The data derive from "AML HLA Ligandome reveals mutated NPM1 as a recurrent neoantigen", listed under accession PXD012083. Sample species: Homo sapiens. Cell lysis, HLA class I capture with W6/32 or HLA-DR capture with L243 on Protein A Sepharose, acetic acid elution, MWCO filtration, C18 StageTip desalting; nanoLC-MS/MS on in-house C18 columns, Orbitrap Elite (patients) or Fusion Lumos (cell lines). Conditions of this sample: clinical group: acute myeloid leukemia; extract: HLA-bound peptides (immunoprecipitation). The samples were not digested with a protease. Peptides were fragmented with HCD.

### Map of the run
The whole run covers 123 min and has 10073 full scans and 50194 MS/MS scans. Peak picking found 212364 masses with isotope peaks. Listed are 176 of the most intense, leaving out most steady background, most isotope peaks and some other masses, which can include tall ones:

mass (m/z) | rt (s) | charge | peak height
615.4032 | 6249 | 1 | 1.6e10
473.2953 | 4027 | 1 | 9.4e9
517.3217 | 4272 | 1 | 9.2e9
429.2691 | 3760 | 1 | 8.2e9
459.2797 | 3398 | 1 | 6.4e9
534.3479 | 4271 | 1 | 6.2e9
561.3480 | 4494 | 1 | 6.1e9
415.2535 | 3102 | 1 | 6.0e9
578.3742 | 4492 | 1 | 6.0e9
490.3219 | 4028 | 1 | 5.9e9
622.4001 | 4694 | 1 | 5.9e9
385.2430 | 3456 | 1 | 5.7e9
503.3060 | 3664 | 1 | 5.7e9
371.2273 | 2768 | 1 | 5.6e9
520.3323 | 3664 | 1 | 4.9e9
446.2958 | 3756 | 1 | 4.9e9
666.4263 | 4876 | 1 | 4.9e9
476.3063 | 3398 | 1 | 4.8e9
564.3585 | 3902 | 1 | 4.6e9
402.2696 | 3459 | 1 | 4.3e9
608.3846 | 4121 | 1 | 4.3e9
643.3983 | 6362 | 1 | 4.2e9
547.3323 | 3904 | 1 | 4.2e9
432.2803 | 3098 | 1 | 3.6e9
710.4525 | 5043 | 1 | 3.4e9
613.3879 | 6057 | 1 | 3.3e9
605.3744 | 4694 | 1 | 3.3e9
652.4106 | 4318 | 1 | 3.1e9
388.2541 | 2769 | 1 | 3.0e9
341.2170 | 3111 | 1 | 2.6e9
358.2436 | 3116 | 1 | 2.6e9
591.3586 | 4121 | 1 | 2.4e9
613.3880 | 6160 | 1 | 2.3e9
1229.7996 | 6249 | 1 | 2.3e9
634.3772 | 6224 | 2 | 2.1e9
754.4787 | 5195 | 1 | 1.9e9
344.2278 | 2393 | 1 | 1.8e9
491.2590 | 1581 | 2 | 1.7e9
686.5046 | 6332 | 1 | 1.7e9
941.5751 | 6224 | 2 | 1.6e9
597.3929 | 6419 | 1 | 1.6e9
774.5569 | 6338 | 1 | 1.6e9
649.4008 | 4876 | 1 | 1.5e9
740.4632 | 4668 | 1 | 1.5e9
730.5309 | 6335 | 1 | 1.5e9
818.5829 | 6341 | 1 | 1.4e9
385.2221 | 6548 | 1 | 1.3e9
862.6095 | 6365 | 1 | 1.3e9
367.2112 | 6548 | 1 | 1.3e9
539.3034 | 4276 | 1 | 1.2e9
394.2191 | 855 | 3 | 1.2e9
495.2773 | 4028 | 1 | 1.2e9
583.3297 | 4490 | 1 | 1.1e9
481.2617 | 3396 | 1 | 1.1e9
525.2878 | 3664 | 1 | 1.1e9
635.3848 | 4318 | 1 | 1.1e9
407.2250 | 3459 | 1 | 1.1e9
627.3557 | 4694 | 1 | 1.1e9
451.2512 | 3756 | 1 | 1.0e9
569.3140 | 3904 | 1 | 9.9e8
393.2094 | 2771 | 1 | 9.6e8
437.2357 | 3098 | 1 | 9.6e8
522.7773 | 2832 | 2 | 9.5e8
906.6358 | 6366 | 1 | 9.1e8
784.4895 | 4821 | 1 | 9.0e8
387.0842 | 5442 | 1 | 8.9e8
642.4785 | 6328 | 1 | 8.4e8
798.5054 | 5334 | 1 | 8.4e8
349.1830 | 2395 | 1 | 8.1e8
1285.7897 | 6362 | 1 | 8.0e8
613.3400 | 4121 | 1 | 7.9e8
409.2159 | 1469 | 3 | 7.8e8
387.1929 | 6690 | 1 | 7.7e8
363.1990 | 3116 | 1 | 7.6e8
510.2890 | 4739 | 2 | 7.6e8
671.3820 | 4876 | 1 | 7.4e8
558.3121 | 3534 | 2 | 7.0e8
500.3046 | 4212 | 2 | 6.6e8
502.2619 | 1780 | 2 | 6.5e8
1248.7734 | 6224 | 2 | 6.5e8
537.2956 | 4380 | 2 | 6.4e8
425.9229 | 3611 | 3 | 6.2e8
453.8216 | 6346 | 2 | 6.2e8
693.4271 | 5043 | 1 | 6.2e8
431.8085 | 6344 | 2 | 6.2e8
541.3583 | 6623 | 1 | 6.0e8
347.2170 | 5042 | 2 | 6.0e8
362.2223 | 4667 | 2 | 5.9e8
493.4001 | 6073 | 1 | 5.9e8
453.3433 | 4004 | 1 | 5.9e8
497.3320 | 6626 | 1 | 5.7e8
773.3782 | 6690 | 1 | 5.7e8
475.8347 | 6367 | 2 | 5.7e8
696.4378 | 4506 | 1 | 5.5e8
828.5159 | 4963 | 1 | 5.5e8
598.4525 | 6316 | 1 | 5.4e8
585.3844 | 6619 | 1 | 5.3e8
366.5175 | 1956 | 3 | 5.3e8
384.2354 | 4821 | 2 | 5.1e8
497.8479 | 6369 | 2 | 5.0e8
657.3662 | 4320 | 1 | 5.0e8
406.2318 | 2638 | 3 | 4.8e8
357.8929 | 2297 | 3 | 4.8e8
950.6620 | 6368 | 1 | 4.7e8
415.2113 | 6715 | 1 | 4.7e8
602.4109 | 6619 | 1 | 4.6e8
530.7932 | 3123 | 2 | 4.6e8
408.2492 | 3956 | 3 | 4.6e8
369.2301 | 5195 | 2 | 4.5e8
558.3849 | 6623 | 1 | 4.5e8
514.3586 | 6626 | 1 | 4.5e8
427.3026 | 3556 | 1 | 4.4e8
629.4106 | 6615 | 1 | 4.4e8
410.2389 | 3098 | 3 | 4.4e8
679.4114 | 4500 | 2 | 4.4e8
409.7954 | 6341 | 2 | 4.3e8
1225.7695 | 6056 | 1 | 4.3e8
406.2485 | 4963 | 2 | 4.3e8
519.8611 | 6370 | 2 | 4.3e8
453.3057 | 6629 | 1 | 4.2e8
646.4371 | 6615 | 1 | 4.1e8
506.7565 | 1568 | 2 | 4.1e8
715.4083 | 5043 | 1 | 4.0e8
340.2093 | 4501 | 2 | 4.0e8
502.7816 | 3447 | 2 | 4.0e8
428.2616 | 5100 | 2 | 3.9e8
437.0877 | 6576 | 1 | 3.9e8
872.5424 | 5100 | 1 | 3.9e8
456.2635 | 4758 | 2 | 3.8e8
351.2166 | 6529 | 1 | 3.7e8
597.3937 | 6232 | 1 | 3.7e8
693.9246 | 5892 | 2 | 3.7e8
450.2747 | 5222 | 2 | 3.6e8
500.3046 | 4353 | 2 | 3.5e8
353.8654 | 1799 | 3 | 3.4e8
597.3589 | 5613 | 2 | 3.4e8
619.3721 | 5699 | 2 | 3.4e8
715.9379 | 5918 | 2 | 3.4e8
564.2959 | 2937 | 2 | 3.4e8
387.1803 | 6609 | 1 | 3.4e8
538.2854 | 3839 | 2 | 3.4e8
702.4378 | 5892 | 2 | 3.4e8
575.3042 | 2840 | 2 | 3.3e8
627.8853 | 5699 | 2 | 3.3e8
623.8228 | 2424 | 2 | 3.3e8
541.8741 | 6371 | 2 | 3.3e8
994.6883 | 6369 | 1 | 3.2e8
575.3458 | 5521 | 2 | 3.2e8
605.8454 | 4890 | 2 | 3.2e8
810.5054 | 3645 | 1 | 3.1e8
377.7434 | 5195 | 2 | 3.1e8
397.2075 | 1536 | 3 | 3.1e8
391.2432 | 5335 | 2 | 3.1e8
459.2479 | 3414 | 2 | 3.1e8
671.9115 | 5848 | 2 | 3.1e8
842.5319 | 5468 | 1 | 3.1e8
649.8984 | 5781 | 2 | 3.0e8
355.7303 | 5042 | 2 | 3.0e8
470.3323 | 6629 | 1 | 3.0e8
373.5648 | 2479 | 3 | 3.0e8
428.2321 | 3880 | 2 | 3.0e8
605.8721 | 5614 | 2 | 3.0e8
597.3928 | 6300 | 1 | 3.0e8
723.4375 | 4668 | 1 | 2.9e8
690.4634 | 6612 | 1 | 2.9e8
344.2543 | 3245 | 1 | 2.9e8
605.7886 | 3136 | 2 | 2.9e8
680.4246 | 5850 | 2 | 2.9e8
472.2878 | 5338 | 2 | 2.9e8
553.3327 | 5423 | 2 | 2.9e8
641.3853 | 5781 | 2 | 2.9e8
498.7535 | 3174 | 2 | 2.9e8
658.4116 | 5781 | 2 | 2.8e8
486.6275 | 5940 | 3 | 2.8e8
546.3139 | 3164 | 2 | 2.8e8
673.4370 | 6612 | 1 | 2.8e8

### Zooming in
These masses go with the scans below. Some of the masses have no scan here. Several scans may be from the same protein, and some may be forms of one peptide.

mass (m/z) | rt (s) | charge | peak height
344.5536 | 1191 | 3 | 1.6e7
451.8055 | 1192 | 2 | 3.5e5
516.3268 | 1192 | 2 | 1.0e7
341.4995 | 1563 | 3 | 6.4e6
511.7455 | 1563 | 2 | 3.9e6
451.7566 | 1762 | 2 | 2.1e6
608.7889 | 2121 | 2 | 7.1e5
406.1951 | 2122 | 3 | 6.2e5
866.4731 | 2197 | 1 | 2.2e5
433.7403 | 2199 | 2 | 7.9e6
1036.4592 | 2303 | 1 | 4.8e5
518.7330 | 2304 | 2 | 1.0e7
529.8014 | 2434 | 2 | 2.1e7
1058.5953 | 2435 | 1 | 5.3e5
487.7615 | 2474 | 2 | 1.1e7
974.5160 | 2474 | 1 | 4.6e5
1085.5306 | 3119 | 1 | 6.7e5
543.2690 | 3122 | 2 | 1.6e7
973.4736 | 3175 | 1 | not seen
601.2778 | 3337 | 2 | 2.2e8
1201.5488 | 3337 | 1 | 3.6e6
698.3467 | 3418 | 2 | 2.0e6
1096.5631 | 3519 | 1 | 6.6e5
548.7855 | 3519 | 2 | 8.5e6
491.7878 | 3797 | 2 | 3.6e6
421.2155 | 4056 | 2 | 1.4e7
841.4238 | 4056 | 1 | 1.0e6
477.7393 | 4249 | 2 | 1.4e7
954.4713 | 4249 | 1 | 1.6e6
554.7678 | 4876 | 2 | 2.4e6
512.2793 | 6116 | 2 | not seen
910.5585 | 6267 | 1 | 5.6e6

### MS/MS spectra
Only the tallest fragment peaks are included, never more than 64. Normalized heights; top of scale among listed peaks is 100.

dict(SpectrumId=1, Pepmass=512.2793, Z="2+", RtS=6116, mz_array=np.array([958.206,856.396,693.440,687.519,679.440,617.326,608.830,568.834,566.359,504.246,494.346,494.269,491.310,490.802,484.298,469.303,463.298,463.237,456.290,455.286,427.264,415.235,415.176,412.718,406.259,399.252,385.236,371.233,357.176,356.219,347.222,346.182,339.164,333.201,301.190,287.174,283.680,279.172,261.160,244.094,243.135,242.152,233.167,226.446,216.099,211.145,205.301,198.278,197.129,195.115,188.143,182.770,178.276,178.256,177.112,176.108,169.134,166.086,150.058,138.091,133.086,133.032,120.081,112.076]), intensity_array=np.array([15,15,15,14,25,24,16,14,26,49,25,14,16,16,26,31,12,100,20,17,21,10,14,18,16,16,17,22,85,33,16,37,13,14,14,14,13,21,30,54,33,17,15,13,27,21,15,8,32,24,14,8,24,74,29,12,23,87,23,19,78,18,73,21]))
Candidates, best first:
1. NEIFIQLF | 98%
From: Sister chromatid cohesion protein PDS5 homolog A (PDS5A, Q29RF7)
Peak assignments: [(120.081, "imm(F)"), (166.086, "y1"), (216.099, "a2"), (244.094, "b2"), (261.160, "y2-18"), (279.172, "y2"), (339.164, "b3-18"), (357.176, "b3"), (504.246, "b4"), (617.326, "b5")]

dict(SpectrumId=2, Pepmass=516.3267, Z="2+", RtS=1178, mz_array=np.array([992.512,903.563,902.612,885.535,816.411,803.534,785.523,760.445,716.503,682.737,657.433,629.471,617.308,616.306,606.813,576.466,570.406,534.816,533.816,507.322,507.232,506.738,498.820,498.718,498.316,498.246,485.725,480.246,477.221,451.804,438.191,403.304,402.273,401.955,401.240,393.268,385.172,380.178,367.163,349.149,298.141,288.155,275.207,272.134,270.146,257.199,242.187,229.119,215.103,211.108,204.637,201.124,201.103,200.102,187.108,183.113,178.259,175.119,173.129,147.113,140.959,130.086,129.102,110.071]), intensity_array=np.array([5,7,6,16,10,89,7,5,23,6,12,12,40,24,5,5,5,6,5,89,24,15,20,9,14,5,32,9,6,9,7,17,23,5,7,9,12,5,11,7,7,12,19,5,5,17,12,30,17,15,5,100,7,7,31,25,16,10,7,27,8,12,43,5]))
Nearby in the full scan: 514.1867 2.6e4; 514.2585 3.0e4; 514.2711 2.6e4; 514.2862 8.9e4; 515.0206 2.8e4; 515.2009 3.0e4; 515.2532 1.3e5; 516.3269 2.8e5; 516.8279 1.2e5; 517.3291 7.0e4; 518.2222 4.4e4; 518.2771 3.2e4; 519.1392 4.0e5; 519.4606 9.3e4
Candidates, best first:
1. EVSSIIKKK | 99%
From: ADP-ribosylation factor GTPase-activating protein 3 (ARFGAP3, Q9NP61)
Peak assignments: [(129.102, "y1-18"), (130.086, "y1-17"), (147.113, "y1"), (187.108, "VS internal"), (201.124, "a2"), (211.108, "b2-18"), (229.119, "b2"), (242.187, "IK internal"), (257.199, "y2-18"), (275.207, "y2"), (288.155, "a3"), (298.141, "b3-18"), (385.172, "b4-18"), (393.268, "y7-18^2+"), (401.240, "SSII internal"), (402.273, "y7^2+"), (403.304, "y3"), (451.804, "y8^2+"), (507.322, "parent-18^2+"), (629.471, "y5"), (716.503, "y6"), (785.523, "y7-18"), (803.534, "y7"), (885.535, "b8"), (902.612, "y8")]

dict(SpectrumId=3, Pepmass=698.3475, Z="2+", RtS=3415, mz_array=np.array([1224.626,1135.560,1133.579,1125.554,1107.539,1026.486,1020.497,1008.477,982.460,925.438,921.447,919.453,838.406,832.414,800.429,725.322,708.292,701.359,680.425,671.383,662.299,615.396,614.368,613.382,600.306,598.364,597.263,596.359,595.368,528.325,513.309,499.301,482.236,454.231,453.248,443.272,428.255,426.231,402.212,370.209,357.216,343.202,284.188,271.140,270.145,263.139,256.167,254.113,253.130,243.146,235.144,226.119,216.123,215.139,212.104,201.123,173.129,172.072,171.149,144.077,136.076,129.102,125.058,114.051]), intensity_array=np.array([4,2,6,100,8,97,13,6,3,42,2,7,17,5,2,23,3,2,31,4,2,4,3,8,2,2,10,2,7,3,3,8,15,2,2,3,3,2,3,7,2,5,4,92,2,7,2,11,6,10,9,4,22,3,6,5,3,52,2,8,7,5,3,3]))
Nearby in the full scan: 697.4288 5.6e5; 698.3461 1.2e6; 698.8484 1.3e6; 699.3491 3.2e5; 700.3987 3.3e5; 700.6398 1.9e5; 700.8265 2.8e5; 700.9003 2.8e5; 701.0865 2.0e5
Candidates, best first:
1. NGVVTSIQDRYGS | 99%
From: ADP-ribosylation factor GTPase-activating protein 3 (ARFGAP3, Q9NP61)
Peak assignments: [(136.076, "imm(Y)"), (144.077, "a2"), (172.072, "b2"), (173.129, "VT-28 internal"), (201.123, "VT internal"), (243.146, "a3"), (253.130, "b3-18"), (254.113, "b3-17"), (256.167, "GVV internal"), (271.140, "b3"), (357.216, "GVVT internal"), (370.209, "b4"), (453.248, "b5-18"), (454.231, "b5-17"), (482.236, "y4"), (597.263, "y5"), (708.292, "y6-17"), (725.322, "y6"), (838.406, "y7"), (925.438, "y8"), (1008.477, "y9-18"), (1026.486, "y9"), (1107.539, "y10-18"), (1125.554, "y10"), (1224.626, "y11")]

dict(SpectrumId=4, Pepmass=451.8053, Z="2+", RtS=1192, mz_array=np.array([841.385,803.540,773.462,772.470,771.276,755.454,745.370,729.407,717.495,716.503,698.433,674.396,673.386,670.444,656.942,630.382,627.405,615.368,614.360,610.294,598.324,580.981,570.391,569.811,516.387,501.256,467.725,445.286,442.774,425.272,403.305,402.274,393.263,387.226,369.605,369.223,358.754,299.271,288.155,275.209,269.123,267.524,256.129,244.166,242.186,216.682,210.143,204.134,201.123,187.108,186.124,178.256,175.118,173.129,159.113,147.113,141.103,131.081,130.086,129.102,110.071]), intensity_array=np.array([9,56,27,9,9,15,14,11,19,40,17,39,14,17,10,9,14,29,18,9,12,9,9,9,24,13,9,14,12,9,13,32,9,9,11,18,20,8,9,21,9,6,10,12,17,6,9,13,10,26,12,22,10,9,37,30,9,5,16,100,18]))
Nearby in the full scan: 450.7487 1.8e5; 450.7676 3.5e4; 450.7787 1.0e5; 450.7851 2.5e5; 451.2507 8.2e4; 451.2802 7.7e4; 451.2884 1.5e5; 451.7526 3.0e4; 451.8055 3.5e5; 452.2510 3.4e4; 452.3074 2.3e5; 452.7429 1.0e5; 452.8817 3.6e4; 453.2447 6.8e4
Against scan 2, the neutral mass is about 129.04 Da lighter. Recurring here: scan 2's y1, y2, y3, y6, y7 and y7^2+.
Candidates, best first:
1. VSSIIKKK | 99%
From: ADP-ribosylation factor GTPase-activating protein 3 (ARFGAP3, Q9NP61)
Peak assignments: [(129.102, "y1-18"), (130.086, "y1-17"), (147.113, "y1"), (159.113, "a2"), (187.108, "b2"), (256.129, "b3-18"), (275.209, "y2"), (288.155, "SSI internal"), (358.754, "y6^2+"), (387.226, "b4"), (393.263, "y7-18^2+"), (402.274, "y7^2+"), (403.305, "y3"), (516.387, "y4"), (716.503, "y6"), (803.540, "y7")]

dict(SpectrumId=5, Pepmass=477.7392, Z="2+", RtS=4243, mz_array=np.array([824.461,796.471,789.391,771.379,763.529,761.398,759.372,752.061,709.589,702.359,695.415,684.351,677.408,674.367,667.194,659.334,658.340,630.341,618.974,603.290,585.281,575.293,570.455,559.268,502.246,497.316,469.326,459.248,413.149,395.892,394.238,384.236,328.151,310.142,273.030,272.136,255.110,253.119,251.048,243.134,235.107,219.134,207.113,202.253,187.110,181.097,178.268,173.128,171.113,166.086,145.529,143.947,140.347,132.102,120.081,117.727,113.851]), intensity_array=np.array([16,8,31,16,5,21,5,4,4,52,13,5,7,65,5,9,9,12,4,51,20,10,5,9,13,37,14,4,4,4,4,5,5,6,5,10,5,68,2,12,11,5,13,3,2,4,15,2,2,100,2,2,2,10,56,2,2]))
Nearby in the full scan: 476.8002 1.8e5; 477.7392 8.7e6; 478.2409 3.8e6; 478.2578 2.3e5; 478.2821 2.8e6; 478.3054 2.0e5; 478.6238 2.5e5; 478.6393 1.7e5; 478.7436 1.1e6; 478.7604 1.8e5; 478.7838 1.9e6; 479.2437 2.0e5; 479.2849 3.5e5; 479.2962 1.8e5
Candidates, best first:
1. DRVMTVSF | 98%
From: Histone deacetylase 2 (HDAC2, Q92769) (or a close relative)
Peak assignments: [(120.081, "imm(F)"), (166.086, "y1"), (187.110, "VS internal"), (235.107, "y2-18"), (253.119, "y2"), (255.110, "b2-17"), (272.136, "b2"), (502.246, "b4"), (575.293, "a5"), (585.281, "b5-18"), (603.290, "b5"), (674.367, "a6"), (684.351, "b6-18"), (702.359, "b6"), (761.398, "a7"), (771.379, "b7-18"), (789.391, "b7")]

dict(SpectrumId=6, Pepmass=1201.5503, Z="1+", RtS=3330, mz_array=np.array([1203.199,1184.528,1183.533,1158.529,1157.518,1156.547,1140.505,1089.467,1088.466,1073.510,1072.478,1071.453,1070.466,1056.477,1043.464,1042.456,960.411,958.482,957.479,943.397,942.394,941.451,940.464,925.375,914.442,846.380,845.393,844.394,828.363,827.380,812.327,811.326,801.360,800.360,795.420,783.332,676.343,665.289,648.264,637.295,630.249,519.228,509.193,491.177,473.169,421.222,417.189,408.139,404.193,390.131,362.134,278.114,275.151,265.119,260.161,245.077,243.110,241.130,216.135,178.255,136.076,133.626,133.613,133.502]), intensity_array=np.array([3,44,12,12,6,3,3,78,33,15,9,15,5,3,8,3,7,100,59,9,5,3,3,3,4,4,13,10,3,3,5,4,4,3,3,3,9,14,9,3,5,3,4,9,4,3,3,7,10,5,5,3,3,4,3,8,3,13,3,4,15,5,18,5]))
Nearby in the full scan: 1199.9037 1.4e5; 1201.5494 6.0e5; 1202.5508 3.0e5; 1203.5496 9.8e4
Candidates, best first:
1. EDYTRYNQL | 99%
From: U3 small nucleolar ribonucleoprotein protein IMP3 (IMP3, Q9NV31)
Peak assignments: [(136.076, "imm(Y)"), (245.077, "b2"), (260.161, "y2"), (408.139, "b3"), (421.222, "YTR internal"), (491.177, "b4-18"), (509.193, "b4"), (637.295, "a5"), (648.264, "b5-17"), (665.289, "b5"), (676.343, "y5-17"), (811.326, "b6-17"), (925.375, "b7-17"), (940.464, "y7-17"), (942.394, "b7"), (957.479, "y7"), (1042.456, "a8"), (1070.466, "b8"), (1183.533, "parent-18"), (1184.528, "parent-17")]

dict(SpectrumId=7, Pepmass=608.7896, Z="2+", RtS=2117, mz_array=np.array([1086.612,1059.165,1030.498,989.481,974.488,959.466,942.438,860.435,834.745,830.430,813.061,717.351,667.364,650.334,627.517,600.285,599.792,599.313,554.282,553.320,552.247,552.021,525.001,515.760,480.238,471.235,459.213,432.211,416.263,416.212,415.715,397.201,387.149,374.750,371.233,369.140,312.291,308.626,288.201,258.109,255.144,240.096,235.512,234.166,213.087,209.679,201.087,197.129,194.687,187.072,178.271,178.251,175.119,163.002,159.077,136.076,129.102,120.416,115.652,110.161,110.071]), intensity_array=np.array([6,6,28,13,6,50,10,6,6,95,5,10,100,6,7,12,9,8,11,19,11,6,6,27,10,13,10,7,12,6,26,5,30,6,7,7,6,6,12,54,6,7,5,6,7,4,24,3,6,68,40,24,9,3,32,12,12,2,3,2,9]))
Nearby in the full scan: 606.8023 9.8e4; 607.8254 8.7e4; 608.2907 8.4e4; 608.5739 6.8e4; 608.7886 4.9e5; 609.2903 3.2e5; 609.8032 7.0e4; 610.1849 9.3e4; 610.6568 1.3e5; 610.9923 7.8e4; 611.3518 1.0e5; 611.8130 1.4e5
Candidates, best first:
1. DAAEYGGHQRL | 99%
From: 1,4-alpha-glucan-branching enzyme (GBE1, Q04446)
Peak assignments: [(110.071, "imm(H)"), (136.076, "imm(Y)"), (159.077, "a2"), (187.072, "b2"), (201.087, "AE internal"), (240.096, "b3-18"), (258.109, "b3"), (288.201, "y2"), (369.140, "b4-18"), (387.149, "b4"), (415.715, "y7^2+"), (416.263, "y3"), (471.235, "y8-18^2+"), (480.238, "y8^2+"), (515.760, "y9^2+"), (553.320, "y4"), (599.792, "parent-18^2+"), (600.285, "parent-17^2+"), (650.334, "y6-17"), (667.364, "y6"), (830.430, "y7"), (942.438, "y8-17"), (959.466, "y8"), (1030.498, "y9")]

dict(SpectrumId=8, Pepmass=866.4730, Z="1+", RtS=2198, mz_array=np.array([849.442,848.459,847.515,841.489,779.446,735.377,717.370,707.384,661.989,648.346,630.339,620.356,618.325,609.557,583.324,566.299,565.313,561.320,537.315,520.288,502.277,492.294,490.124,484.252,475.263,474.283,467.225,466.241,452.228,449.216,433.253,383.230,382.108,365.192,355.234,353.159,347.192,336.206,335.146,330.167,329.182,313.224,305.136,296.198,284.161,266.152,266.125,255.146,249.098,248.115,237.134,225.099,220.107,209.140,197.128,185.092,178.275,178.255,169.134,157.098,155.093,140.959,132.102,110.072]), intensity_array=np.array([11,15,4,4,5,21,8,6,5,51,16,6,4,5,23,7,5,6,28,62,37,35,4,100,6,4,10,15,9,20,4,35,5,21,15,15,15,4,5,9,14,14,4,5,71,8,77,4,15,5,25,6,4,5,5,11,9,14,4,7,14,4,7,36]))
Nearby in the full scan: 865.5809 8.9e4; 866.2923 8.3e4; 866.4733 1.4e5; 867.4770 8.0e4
Candidates, best first:
1. SPVVHQSL | 99%
From: Tyrosine-protein phosphatase non-receptor type 14 (PTPN14, Q15678)
Peak assignments: [(110.072, "imm(H)"), (132.102, "y1"), (157.098, "a2"), (169.134, "PV-28 internal"), (185.092, "b2"), (197.128, "PV internal"), (209.140, "VH-28 internal"), (237.134, "VH internal"), (266.125, "HQ internal"), (284.161, "b3"), (296.198, "PVV internal"), (329.182, "y3-18"), (335.146, "HQS-18 internal"), (336.206, "VVH internal"), (347.192, "y3"), (353.159, "HQS internal"), (355.234, "a4"), (365.192, "VHQ internal"), (383.230, "b4"), (433.253, "PVVH internal"), (452.228, "VHQS internal"), (466.241, "y4-18"), (467.225, "y4-17"), (484.252, "y4"), (492.294, "a5"), (502.277, "b5-18"), (520.288, "b5"), (565.313, "y5-18"), (566.299, "y5-17"), (583.324, "y5"), (620.356, "a6"), (630.339, "b6-18"), (648.346, "b6"), (707.384, "a7"), (717.370, "b7-18"), (735.377, "b7"), (779.446, "y7"), (848.459, "parent-18"), (849.442, "parent-17")]

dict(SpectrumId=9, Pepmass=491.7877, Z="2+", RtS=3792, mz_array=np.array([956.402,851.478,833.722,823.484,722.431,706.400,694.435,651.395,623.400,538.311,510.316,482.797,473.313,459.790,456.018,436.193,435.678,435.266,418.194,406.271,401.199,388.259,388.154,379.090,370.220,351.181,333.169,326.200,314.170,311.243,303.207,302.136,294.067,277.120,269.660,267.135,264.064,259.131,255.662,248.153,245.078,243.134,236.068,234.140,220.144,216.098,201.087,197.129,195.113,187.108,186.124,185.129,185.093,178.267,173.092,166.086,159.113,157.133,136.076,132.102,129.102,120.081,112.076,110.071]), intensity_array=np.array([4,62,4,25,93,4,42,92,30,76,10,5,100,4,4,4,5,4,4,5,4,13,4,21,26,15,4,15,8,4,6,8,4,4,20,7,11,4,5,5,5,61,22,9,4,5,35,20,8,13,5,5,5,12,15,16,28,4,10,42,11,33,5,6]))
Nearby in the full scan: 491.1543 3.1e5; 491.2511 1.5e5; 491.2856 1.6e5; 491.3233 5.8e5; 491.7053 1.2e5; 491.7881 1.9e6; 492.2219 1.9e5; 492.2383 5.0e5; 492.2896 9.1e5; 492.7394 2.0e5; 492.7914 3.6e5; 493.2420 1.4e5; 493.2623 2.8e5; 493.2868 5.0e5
Candidates, best first:
1. RVNPALAEL | 90%
From: Ribonuclease inhibitor (RNH1, P13489)
Peak assignments: [(132.102, "y1"), (157.133, "AL-28 internal"), (173.092, "AE-28 internal"), (185.129, "AL internal"), (201.087, "AE internal"), (234.140, "b4^2+"), (243.134, "y2-18"), (269.660, "b5^2+"), (314.170, "y3-18"), (326.200, "b6^2+"), (370.220, "b3"), (510.316, "a5"), (538.311, "b5"), (623.400, "a6"), (651.395, "b6"), (694.435, "a7"), (722.431, "b7"), (823.484, "a8"), (851.478, "b8")]

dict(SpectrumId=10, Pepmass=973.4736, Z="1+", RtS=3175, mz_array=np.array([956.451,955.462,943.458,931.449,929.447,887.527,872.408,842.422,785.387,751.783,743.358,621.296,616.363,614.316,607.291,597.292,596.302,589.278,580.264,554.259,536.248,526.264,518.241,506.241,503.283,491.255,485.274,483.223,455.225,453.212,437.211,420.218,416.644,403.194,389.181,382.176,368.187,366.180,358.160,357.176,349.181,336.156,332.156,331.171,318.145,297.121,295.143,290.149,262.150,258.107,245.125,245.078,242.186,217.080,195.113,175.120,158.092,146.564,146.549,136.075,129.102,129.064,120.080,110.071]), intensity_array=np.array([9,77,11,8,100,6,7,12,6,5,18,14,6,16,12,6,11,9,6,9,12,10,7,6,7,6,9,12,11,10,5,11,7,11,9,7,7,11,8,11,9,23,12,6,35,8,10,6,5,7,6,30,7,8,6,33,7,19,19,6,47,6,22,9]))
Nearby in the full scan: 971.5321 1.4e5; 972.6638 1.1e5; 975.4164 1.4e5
Candidates, best first:
1. TSFFAASSR | 99%
From: 1,4-alpha-glucan-branching enzyme (GBE1, Q04446)
Peak assignments: [(120.080, "imm(F)"), (175.120, "y1"), (262.150, "y2"), (290.149, "FAA internal"), (331.171, "y3-18"), (336.156, "b3"), (349.181, "y3"), (366.180, "FFA internal"), (382.176, "SFF internal"), (403.194, "y4-17"), (420.218, "y4"), (453.212, "SFFA internal"), (455.225, "a4"), (483.223, "b4"), (491.255, "y5"), (526.264, "a5"), (536.248, "b5-18"), (554.259, "b5"), (607.291, "b6-18"), (621.296, "y6-17"), (785.387, "y7"), (955.462, "parent-18"), (956.451, "parent-17")]

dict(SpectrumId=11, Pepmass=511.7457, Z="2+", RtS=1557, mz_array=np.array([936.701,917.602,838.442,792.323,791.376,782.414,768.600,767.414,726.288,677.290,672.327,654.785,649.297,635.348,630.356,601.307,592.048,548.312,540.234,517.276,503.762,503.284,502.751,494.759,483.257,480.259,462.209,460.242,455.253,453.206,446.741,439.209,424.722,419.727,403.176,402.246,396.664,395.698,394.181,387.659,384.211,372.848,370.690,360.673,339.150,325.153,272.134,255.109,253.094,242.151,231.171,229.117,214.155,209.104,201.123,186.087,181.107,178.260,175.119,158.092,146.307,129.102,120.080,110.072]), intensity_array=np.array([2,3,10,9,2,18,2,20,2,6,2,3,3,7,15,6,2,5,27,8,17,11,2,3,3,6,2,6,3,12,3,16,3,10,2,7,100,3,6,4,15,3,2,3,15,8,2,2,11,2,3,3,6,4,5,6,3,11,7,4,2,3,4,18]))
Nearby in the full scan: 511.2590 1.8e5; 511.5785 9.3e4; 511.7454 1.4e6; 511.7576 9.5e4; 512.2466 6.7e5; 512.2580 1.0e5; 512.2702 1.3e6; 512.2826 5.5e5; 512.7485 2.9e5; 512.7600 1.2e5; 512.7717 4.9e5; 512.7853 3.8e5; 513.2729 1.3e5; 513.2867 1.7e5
Candidates, best first:
1. DRMHHDIV | 98%
From: Neurogenic locus notch homolog protein 2 (NOTCH2, Q04721)
Peak assignments: [(110.072, "imm(H)"), (231.171, "y2"), (255.109, "b2-17"), (272.134, "b2"), (339.150, "b5^2+"), (387.659, "b6-18^2+"), (396.664, "b6^2+"), (403.176, "b3"), (453.206, "b7^2+"), (483.257, "y4"), (540.234, "b4"), (649.297, "a5"), (677.290, "b5"), (792.323, "b6")]
Probable co-eluting peptide: NAAHLDVQR (2+, m/z 512.27): y1 175.119, b2 186.087, b4 394.181, y3 402.246, y4 517.276, y5 630.356, y6 767.414

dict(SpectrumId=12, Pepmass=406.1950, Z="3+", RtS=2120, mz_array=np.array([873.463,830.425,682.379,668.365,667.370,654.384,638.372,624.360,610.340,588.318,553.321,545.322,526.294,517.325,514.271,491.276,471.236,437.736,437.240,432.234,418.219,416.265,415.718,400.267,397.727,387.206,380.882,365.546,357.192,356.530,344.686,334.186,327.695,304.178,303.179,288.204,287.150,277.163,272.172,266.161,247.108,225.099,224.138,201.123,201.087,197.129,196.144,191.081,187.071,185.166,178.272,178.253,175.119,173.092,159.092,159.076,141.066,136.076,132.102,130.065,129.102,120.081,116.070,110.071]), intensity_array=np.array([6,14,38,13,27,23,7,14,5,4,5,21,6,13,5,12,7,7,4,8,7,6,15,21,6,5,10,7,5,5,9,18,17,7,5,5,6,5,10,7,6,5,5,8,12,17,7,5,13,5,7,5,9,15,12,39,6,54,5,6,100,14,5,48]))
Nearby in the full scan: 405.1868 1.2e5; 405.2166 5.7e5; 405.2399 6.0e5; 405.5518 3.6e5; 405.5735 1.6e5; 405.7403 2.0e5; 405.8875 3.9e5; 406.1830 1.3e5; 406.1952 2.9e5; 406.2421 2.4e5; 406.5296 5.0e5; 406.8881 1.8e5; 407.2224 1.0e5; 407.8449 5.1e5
The same neutral mass as scan 7, at another charge and at about the same time. The peaks in common include that scan's b2, y2, y3, y4, y6, y7 and y7^2+.
Candidates, best first:
1. DAAEYGGHQRL | 99%
From: 1,4-alpha-glucan-branching enzyme (GBE1, Q04446)
Peak assignments: [(110.071, "imm(H)"), (132.102, "y1"), (136.076, "imm(Y)"), (159.076, "a2"), (187.071, "b2"), (277.163, "y4^2+"), (288.204, "y2"), (334.186, "y6^2+"), (415.718, "y7^2+"), (416.265, "y3"), (471.236, "y8-18^2+"), (553.321, "y4"), (610.340, "y5"), (667.370, "y6"), (830.425, "y7")]

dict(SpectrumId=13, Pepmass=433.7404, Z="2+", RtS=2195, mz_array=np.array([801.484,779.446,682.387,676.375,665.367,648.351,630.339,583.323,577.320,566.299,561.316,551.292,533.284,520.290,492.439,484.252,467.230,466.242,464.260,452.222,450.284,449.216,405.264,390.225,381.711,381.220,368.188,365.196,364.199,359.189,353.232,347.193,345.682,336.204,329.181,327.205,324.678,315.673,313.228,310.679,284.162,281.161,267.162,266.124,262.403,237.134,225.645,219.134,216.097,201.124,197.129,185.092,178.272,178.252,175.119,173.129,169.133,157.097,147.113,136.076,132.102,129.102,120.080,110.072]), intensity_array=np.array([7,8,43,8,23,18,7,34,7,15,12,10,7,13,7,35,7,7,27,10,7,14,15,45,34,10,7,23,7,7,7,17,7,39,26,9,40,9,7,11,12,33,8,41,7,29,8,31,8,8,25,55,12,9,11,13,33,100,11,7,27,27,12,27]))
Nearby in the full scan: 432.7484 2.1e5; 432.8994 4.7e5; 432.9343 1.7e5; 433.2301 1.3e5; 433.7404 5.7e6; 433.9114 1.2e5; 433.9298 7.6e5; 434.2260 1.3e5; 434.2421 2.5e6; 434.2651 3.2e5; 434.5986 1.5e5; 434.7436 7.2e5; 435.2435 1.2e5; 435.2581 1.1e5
The same neutral mass as scan 8, at another charge and at about the same time. The peaks in common include scan 8's b3, b5, b6, y1, y3, y4, y5 and y7.
Candidates, best first:
1. SPVVHQSL | 99%
From: Tyrosine-protein phosphatase non-receptor type 14 (PTPN14, Q15678)
Peak assignments: [(110.072, "imm(H)"), (132.102, "y1"), (157.097, "a2"), (169.133, "PV-28 internal"), (185.092, "b2"), (197.129, "PV internal"), (201.124, "y2-18"), (216.097, "QS internal"), (219.134, "y2"), (237.134, "VH internal"), (266.124, "HQ internal"), (284.162, "b3"), (315.673, "b6-18^2+"), (324.678, "b6^2+"), (329.181, "y3-18"), (336.204, "VVH internal"), (347.193, "y3"), (359.189, "b7-18^2+"), (365.196, "VHQ internal"), (368.188, "b7^2+"), (381.220, "y7-18^2+"), (381.711, "y7-17^2+"), (390.225, "y7^2+"), (464.260, "VVHQ internal"), (466.242, "y4-18"), (467.230, "y4-17"), (484.252, "y4"), (520.290, "b5"), (561.316, "PVVHQ internal"), (566.299, "y5-17"), (583.323, "y5"), (630.339, "b6-18"), (648.351, "b6"), (665.367, "y6-17"), (682.387, "y6"), (779.446, "y7")]

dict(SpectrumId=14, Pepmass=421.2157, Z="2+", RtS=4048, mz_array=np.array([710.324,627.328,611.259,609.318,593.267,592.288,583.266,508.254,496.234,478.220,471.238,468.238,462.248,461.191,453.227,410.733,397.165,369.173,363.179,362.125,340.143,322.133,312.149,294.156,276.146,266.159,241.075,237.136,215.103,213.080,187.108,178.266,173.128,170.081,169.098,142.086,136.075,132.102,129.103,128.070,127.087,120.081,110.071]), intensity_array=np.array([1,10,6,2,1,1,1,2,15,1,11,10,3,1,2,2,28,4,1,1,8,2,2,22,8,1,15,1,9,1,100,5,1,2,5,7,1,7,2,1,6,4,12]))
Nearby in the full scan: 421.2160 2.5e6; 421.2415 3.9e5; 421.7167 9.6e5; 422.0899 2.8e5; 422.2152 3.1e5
Candidates, best first:
1. DVGVHCVL | 98%
From: Ribonuclease inhibitor (RNH1, P13489)
Peak assignments: [(110.071, "imm(H)"), (132.102, "y1"), (187.108, "a2"), (213.080, "HC-28 internal"), (215.103, "b2"), (237.136, "VH internal"), (241.075, "HC internal"), (294.156, "GVH internal"), (340.143, "VHC internal"), (397.165, "GVHC internal"), (453.227, "y4-18"), (471.238, "y4"), (508.254, "b5"), (583.266, "a6"), (611.259, "b6"), (627.328, "y6"), (710.324, "b7")]

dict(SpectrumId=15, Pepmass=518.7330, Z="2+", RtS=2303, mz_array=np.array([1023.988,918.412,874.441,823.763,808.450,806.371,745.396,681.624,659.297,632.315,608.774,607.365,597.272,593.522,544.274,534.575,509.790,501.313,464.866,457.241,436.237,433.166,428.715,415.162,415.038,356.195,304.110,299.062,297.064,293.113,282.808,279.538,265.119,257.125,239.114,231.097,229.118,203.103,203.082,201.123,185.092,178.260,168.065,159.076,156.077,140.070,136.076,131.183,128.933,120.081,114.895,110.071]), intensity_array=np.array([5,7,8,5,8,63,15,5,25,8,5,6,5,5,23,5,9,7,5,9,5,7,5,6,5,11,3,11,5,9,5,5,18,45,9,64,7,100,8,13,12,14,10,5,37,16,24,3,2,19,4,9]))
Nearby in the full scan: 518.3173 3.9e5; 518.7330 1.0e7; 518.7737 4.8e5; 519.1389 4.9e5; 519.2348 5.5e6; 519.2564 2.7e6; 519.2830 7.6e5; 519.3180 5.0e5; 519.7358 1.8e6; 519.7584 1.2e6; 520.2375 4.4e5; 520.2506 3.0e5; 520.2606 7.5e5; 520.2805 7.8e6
Candidates, best first:
1. TEFDSTVTH | 99%
From: BRCA1-associated RING domain protein 1 (BARD1, Q99728)
Peak assignments: [(110.071, "imm(H)"), (120.081, "imm(F)"), (156.077, "y1"), (201.123, "TV internal"), (203.103, "a2"), (231.097, "b2"), (239.114, "y2-18"), (257.125, "y2"), (356.195, "y3"), (457.241, "y4"), (544.274, "y5"), (659.297, "y6"), (806.371, "y7")]

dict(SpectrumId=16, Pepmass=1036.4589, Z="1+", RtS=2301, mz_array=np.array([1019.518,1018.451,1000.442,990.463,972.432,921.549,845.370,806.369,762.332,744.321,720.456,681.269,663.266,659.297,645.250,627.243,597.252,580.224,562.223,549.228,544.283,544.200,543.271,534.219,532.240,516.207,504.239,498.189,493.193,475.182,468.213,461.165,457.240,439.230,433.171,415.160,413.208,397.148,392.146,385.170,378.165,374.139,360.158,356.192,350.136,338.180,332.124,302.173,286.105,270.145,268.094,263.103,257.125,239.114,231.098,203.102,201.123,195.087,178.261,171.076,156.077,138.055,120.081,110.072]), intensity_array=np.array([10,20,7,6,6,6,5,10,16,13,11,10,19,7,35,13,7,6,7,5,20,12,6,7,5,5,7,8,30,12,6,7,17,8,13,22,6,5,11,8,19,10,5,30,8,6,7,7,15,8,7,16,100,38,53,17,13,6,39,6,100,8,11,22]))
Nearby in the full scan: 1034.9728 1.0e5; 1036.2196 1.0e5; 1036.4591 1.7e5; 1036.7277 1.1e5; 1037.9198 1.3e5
The same neutral mass as scan 15, at another charge and at about the same time. Shared peaks include scan 15's b2, y1, y2, y3, y4, y6 and y7.
Candidates, best first:
1. TEFDSTVTH | 99%
From: BRCA1-associated RING domain protein 1 (BARD1, Q99728)
Peak assignments: [(110.072, "imm(H)"), (120.081, "imm(F)"), (156.077, "y1"), (201.123, "TV internal"), (203.102, "a2"), (231.098, "b2"), (239.114, "y2-18"), (257.125, "y2"), (263.103, "FD internal"), (302.173, "TVT internal"), (332.124, "FDS-18 internal"), (338.180, "y3-18"), (350.136, "FDS internal"), (356.192, "y3"), (378.165, "b3"), (392.146, "EFD internal"), (439.230, "y4-18"), (457.240, "y4"), (475.182, "b4-18"), (493.193, "b4"), (580.224, "b5"), (659.297, "y6"), (663.266, "b6-18"), (681.269, "b6"), (762.332, "b7-18"), (806.369, "y7"), (1018.451, "parent-18")]

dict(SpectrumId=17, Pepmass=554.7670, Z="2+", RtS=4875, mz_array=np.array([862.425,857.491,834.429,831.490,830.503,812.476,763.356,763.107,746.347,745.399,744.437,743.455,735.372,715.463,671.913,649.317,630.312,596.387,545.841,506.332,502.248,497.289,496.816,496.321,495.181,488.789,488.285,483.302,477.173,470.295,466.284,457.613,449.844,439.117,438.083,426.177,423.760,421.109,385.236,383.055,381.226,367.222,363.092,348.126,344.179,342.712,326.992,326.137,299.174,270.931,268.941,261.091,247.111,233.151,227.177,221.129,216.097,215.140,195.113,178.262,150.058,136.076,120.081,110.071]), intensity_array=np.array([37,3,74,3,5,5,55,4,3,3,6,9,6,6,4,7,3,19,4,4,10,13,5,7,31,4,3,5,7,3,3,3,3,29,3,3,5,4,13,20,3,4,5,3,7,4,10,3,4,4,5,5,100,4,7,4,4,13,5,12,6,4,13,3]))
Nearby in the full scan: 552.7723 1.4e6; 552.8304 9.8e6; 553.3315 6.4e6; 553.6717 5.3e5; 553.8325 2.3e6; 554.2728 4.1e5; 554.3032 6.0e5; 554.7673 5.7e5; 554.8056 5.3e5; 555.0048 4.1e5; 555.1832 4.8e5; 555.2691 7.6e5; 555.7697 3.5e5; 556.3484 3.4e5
Candidates, best first:
1. MRVDFNVPM | 90%
From: Phosphoglycerate kinase 1 (PGK1, P00558) (or a close relative)
Peak assignments: [(120.081, "imm(F)"), (150.058, "y1"), (247.111, "y2"), (502.248, "b4"), (649.317, "b5"), (763.356, "b6"), (834.429, "a7"), (862.425, "b7")]

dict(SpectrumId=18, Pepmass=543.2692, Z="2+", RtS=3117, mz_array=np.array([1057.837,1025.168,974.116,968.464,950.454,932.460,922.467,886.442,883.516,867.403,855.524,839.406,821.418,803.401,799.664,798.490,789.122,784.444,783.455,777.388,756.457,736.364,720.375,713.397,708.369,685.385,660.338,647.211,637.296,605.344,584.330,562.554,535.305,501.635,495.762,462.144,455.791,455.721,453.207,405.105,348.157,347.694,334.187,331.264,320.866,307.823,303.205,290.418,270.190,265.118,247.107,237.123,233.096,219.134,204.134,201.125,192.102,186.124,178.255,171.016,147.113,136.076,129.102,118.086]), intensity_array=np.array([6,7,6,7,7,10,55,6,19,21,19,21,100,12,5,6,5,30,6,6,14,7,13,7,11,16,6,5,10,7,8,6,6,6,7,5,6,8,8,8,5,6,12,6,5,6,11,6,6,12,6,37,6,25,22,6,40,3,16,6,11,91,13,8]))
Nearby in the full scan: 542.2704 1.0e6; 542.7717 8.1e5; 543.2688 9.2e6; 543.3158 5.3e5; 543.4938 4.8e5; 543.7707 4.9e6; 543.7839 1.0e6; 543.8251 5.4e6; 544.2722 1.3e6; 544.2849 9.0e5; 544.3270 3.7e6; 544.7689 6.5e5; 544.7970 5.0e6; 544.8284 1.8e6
Candidates, best first:
1. YTTDRVMTV | 99%
From: Histone deacetylase 2 (HDAC2, Q92769) (or a close relative)
Peak assignments: [(118.086, "y1"), (136.076, "imm(Y)"), (201.125, "y2-18"), (219.134, "y2"), (233.096, "MT internal"), (237.123, "a2"), (247.107, "b2-18"), (265.118, "b2"), (348.157, "b3-18"), (605.344, "y5"), (637.296, "b5"), (708.369, "a6"), (720.375, "y6"), (736.364, "b6"), (803.401, "y7-18"), (821.418, "y7"), (839.406, "a7"), (867.403, "b7"), (922.467, "y8")]
Probable co-eluting peptide: RLWQTVVGK (2+, m/z 543.82): y1 147.113, y2 204.134, y3 303.205, b4 584.330, b6 784.444, b7 883.516

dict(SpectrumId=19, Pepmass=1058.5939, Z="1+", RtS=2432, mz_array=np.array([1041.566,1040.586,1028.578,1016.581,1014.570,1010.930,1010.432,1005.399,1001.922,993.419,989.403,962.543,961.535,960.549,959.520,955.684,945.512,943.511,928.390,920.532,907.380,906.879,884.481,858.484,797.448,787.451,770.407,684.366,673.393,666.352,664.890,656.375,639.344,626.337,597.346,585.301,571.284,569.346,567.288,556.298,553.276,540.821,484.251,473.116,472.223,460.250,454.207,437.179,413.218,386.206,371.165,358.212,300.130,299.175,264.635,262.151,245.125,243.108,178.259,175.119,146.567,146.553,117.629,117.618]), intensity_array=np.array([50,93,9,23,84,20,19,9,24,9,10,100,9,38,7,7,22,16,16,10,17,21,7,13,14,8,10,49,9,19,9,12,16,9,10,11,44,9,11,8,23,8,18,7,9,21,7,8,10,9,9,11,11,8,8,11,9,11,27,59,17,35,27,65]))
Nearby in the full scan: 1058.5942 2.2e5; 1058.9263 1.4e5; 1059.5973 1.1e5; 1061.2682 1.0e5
Candidates, best first:
1. VTAGGGQILSR | 99%
From: BRCA1-associated RING domain protein 1 (BARD1, Q99728)
Peak assignments: [(175.119, "y1"), (243.108, "GGQ internal"), (262.151, "y2"), (300.130, "GGGQ internal"), (386.206, "b5"), (553.276, "b7-18"), (571.284, "b7"), (656.375, "y6-17"), (666.352, "b8-18"), (673.393, "y6"), (684.366, "b8"), (770.407, "y8-17"), (787.451, "y8"), (797.448, "b9"), (858.484, "y9"), (884.481, "b10"), (959.520, "y10"), (1040.586, "parent-18"), (1041.566, "parent-17")]

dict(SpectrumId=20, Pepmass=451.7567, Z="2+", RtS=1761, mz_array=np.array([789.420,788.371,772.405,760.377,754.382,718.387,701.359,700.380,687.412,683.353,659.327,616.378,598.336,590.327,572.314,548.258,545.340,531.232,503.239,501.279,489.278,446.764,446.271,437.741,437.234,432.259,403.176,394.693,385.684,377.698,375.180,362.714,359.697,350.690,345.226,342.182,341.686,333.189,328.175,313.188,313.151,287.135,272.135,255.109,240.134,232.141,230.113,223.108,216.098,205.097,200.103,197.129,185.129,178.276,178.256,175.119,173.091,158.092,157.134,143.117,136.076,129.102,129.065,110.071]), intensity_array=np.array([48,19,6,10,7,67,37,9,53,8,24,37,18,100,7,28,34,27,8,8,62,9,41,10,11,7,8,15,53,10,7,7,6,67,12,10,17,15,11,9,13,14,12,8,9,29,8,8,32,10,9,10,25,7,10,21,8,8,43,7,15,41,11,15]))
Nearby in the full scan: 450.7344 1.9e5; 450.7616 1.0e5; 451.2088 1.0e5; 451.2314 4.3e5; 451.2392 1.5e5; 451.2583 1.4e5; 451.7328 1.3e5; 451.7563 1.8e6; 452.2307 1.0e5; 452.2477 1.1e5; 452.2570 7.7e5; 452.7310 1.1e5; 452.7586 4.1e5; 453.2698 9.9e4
Candidates, best first:
1. LAQTGSLGR | 99%
From: SH3 domain-binding protein 1 (SH3BP1, Q9Y3L3)
Peak assignments: [(157.134, "a2"), (158.092, "y1-17"), (175.119, "y1"), (185.129, "b2"), (200.103, "AQ internal"), (230.113, "QT internal"), (232.141, "y2"), (287.135, "QTG internal"), (313.188, "b3"), (345.226, "y3"), (350.690, "y7-18^2+"), (359.697, "y7^2+"), (432.259, "y4"), (489.278, "y5"), (572.314, "y6-18"), (590.327, "y6"), (700.380, "y7-18"), (701.359, "y7-17"), (718.387, "y7"), (789.420, "y8")]

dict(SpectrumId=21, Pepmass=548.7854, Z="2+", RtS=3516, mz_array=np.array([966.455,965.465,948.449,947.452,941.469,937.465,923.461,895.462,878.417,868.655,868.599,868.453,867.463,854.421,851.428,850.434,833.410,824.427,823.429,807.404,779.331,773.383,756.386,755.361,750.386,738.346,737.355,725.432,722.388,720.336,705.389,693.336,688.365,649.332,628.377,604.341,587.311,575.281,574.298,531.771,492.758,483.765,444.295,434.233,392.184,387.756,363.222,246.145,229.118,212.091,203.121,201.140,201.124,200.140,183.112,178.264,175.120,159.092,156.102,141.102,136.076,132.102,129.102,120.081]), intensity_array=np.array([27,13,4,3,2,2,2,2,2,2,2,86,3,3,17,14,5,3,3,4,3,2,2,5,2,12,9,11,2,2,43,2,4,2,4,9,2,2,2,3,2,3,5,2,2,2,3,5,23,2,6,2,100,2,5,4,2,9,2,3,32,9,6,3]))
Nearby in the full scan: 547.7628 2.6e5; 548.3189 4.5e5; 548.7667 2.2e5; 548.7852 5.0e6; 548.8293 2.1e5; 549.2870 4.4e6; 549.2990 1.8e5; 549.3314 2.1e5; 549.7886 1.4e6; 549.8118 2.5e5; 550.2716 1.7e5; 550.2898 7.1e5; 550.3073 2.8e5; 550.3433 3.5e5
Candidates, best first:
1. DLYTRTTNL | 99%
From: Exocyst complex component 5 (EXOC5, O00471)
Peak assignments: [(132.102, "y1"), (136.076, "imm(Y)"), (201.124, "a2"), (229.118, "b2"), (246.145, "y2"), (392.184, "b3"), (587.311, "y5-17"), (604.341, "y5"), (649.332, "b5"), (688.365, "y6-17"), (705.389, "y6"), (722.388, "a6"), (750.386, "b6"), (823.429, "a7"), (824.427, "a7 M+1"), (833.410, "b7-18"), (850.434, "y7-18"), (851.428, "b7"), (868.453, "y7"), (947.452, "b8-18"), (948.449, "b8-17"), (965.465, "b8")]

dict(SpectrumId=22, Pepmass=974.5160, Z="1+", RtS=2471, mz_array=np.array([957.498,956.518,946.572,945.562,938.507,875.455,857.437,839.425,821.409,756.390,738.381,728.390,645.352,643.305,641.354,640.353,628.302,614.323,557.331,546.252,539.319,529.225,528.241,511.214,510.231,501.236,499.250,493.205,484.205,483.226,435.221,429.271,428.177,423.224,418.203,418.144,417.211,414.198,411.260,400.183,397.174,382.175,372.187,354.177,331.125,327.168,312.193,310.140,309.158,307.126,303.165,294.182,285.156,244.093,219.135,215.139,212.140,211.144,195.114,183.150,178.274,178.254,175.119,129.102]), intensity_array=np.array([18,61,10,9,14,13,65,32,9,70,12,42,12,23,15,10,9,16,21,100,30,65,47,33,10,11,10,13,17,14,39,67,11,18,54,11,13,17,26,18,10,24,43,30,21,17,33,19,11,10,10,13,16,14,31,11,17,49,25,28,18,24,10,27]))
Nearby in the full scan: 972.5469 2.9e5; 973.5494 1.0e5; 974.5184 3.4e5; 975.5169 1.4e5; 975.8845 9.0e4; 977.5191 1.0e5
Candidates, best first:
1. KSSDQPLTV | 99%
From: Targeting protein for Xklp2 (TPX2, Q9ULW0)
Peak assignments: [(183.150, "PL-28 internal"), (211.144, "PL internal"), (215.139, "LT internal"), (219.135, "y2"), (244.093, "DQ internal"), (294.182, "PLT-18 internal"), (303.165, "b3"), (312.193, "PLT internal"), (331.125, "SDQ internal"), (400.183, "b4-18"), (411.260, "y4-18"), (428.177, "SDQP internal"), (429.271, "y4"), (528.241, "b5-18"), (529.225, "b5-17"), (539.319, "y5-18"), (546.252, "b5"), (557.331, "y5"), (643.305, "b6"), (728.390, "a7"), (738.381, "b7-18"), (756.390, "b7"), (839.425, "b8-18"), (857.437, "b8"), (957.498, "parent-17")]

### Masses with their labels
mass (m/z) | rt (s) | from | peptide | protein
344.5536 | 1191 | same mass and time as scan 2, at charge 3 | EVSSIIKKK | ARFGAP3
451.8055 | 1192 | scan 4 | VSSIIKKK | ARFGAP3
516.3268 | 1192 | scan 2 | EVSSIIKKK | ARFGAP3
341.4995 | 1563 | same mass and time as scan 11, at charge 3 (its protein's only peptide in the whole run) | DRMHHDIV | NOTCH2 (rests on one peptide)
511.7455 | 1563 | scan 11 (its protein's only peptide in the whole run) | DRMHHDIV | NOTCH2 (rests on one peptide)
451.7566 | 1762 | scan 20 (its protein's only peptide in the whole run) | LAQTGSLGR | SH3BP1 (rests on one peptide)
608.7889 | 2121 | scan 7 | DAAEYGGHQRL | GBE1
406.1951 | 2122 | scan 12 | DAAEYGGHQRL | GBE1
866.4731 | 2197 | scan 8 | SPVVHQSL | PTPN14
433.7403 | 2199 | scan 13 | SPVVHQSL | PTPN14
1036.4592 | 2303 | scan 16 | TEFDSTVTH | BARD1
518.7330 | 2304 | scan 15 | TEFDSTVTH | BARD1
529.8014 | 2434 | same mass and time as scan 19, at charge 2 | VTAGGGQILSR | BARD1
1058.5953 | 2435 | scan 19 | VTAGGGQILSR | BARD1
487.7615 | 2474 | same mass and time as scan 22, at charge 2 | KSSDQPLTV | TPX2
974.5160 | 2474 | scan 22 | KSSDQPLTV | TPX2
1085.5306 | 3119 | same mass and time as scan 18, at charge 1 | YTTDRVMTV | HDAC2 (or a close relative)
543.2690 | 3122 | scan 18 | YTTDRVMTV | HDAC2 (or a close relative)
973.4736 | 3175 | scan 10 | TSFFAASSR | GBE1
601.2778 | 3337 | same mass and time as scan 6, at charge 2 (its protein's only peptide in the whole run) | EDYTRYNQL | IMP3 (rests on one peptide)
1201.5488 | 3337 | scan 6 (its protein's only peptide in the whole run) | EDYTRYNQL | IMP3 (rests on one peptide)
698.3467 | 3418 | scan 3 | NGVVTSIQDRYGS | ARFGAP3
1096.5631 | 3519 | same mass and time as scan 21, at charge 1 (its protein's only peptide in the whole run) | DLYTRTTNL | EXOC5 (rests on one peptide)
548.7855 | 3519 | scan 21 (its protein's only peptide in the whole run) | DLYTRTTNL | EXOC5 (rests on one peptide)
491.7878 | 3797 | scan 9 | RVNPALAEL | RNH1
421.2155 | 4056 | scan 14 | DVGVHCVL | RNH1
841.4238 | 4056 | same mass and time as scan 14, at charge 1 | DVGVHCVL | RNH1
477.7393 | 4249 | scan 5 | DRVMTVSF | HDAC2 (or a close relative)
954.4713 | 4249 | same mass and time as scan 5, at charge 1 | DRVMTVSF | HDAC2 (or a close relative)
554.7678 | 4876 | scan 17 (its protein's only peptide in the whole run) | MRVDFNVPM | PGK1 (or a close relative) (rests on one peptide)
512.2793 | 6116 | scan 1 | NEIFIQLF | PDS5A
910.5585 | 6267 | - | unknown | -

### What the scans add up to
- Scans 2, 3 and 4: 3 peptides of ADP-ribosylation factor GTPase-activating protein 3 (ARFGAP3, Q9NP61). These scans cover residues 209-217 and 504-516 of its 516 residues.
- Scans 5 and 18: 2 peptides of Histone deacetylase 2 (HDAC2, Q92769). These scans cover residues 189-199 of its 488 residues. Each could also come from a close relative.
- Scans 7, 10 and 12: 2 peptides of 1,4-alpha-glucan-branching enzyme (GBE1, Q04446). These scans cover residues 254-262 and 653-663 of its 702 residues.
- Scans 9 and 14: 2 peptides of Ribonuclease inhibitor (RNH1, P13489). These scans cover residues 53-61 and 70-77 of its 461 residues.
- Scans 15, 16 and 19: 2 peptides of BRCA1-associated RING domain protein 1 (BARD1, Q99728). These scans cover residues 598-606 and 695-705 of its 777 residues.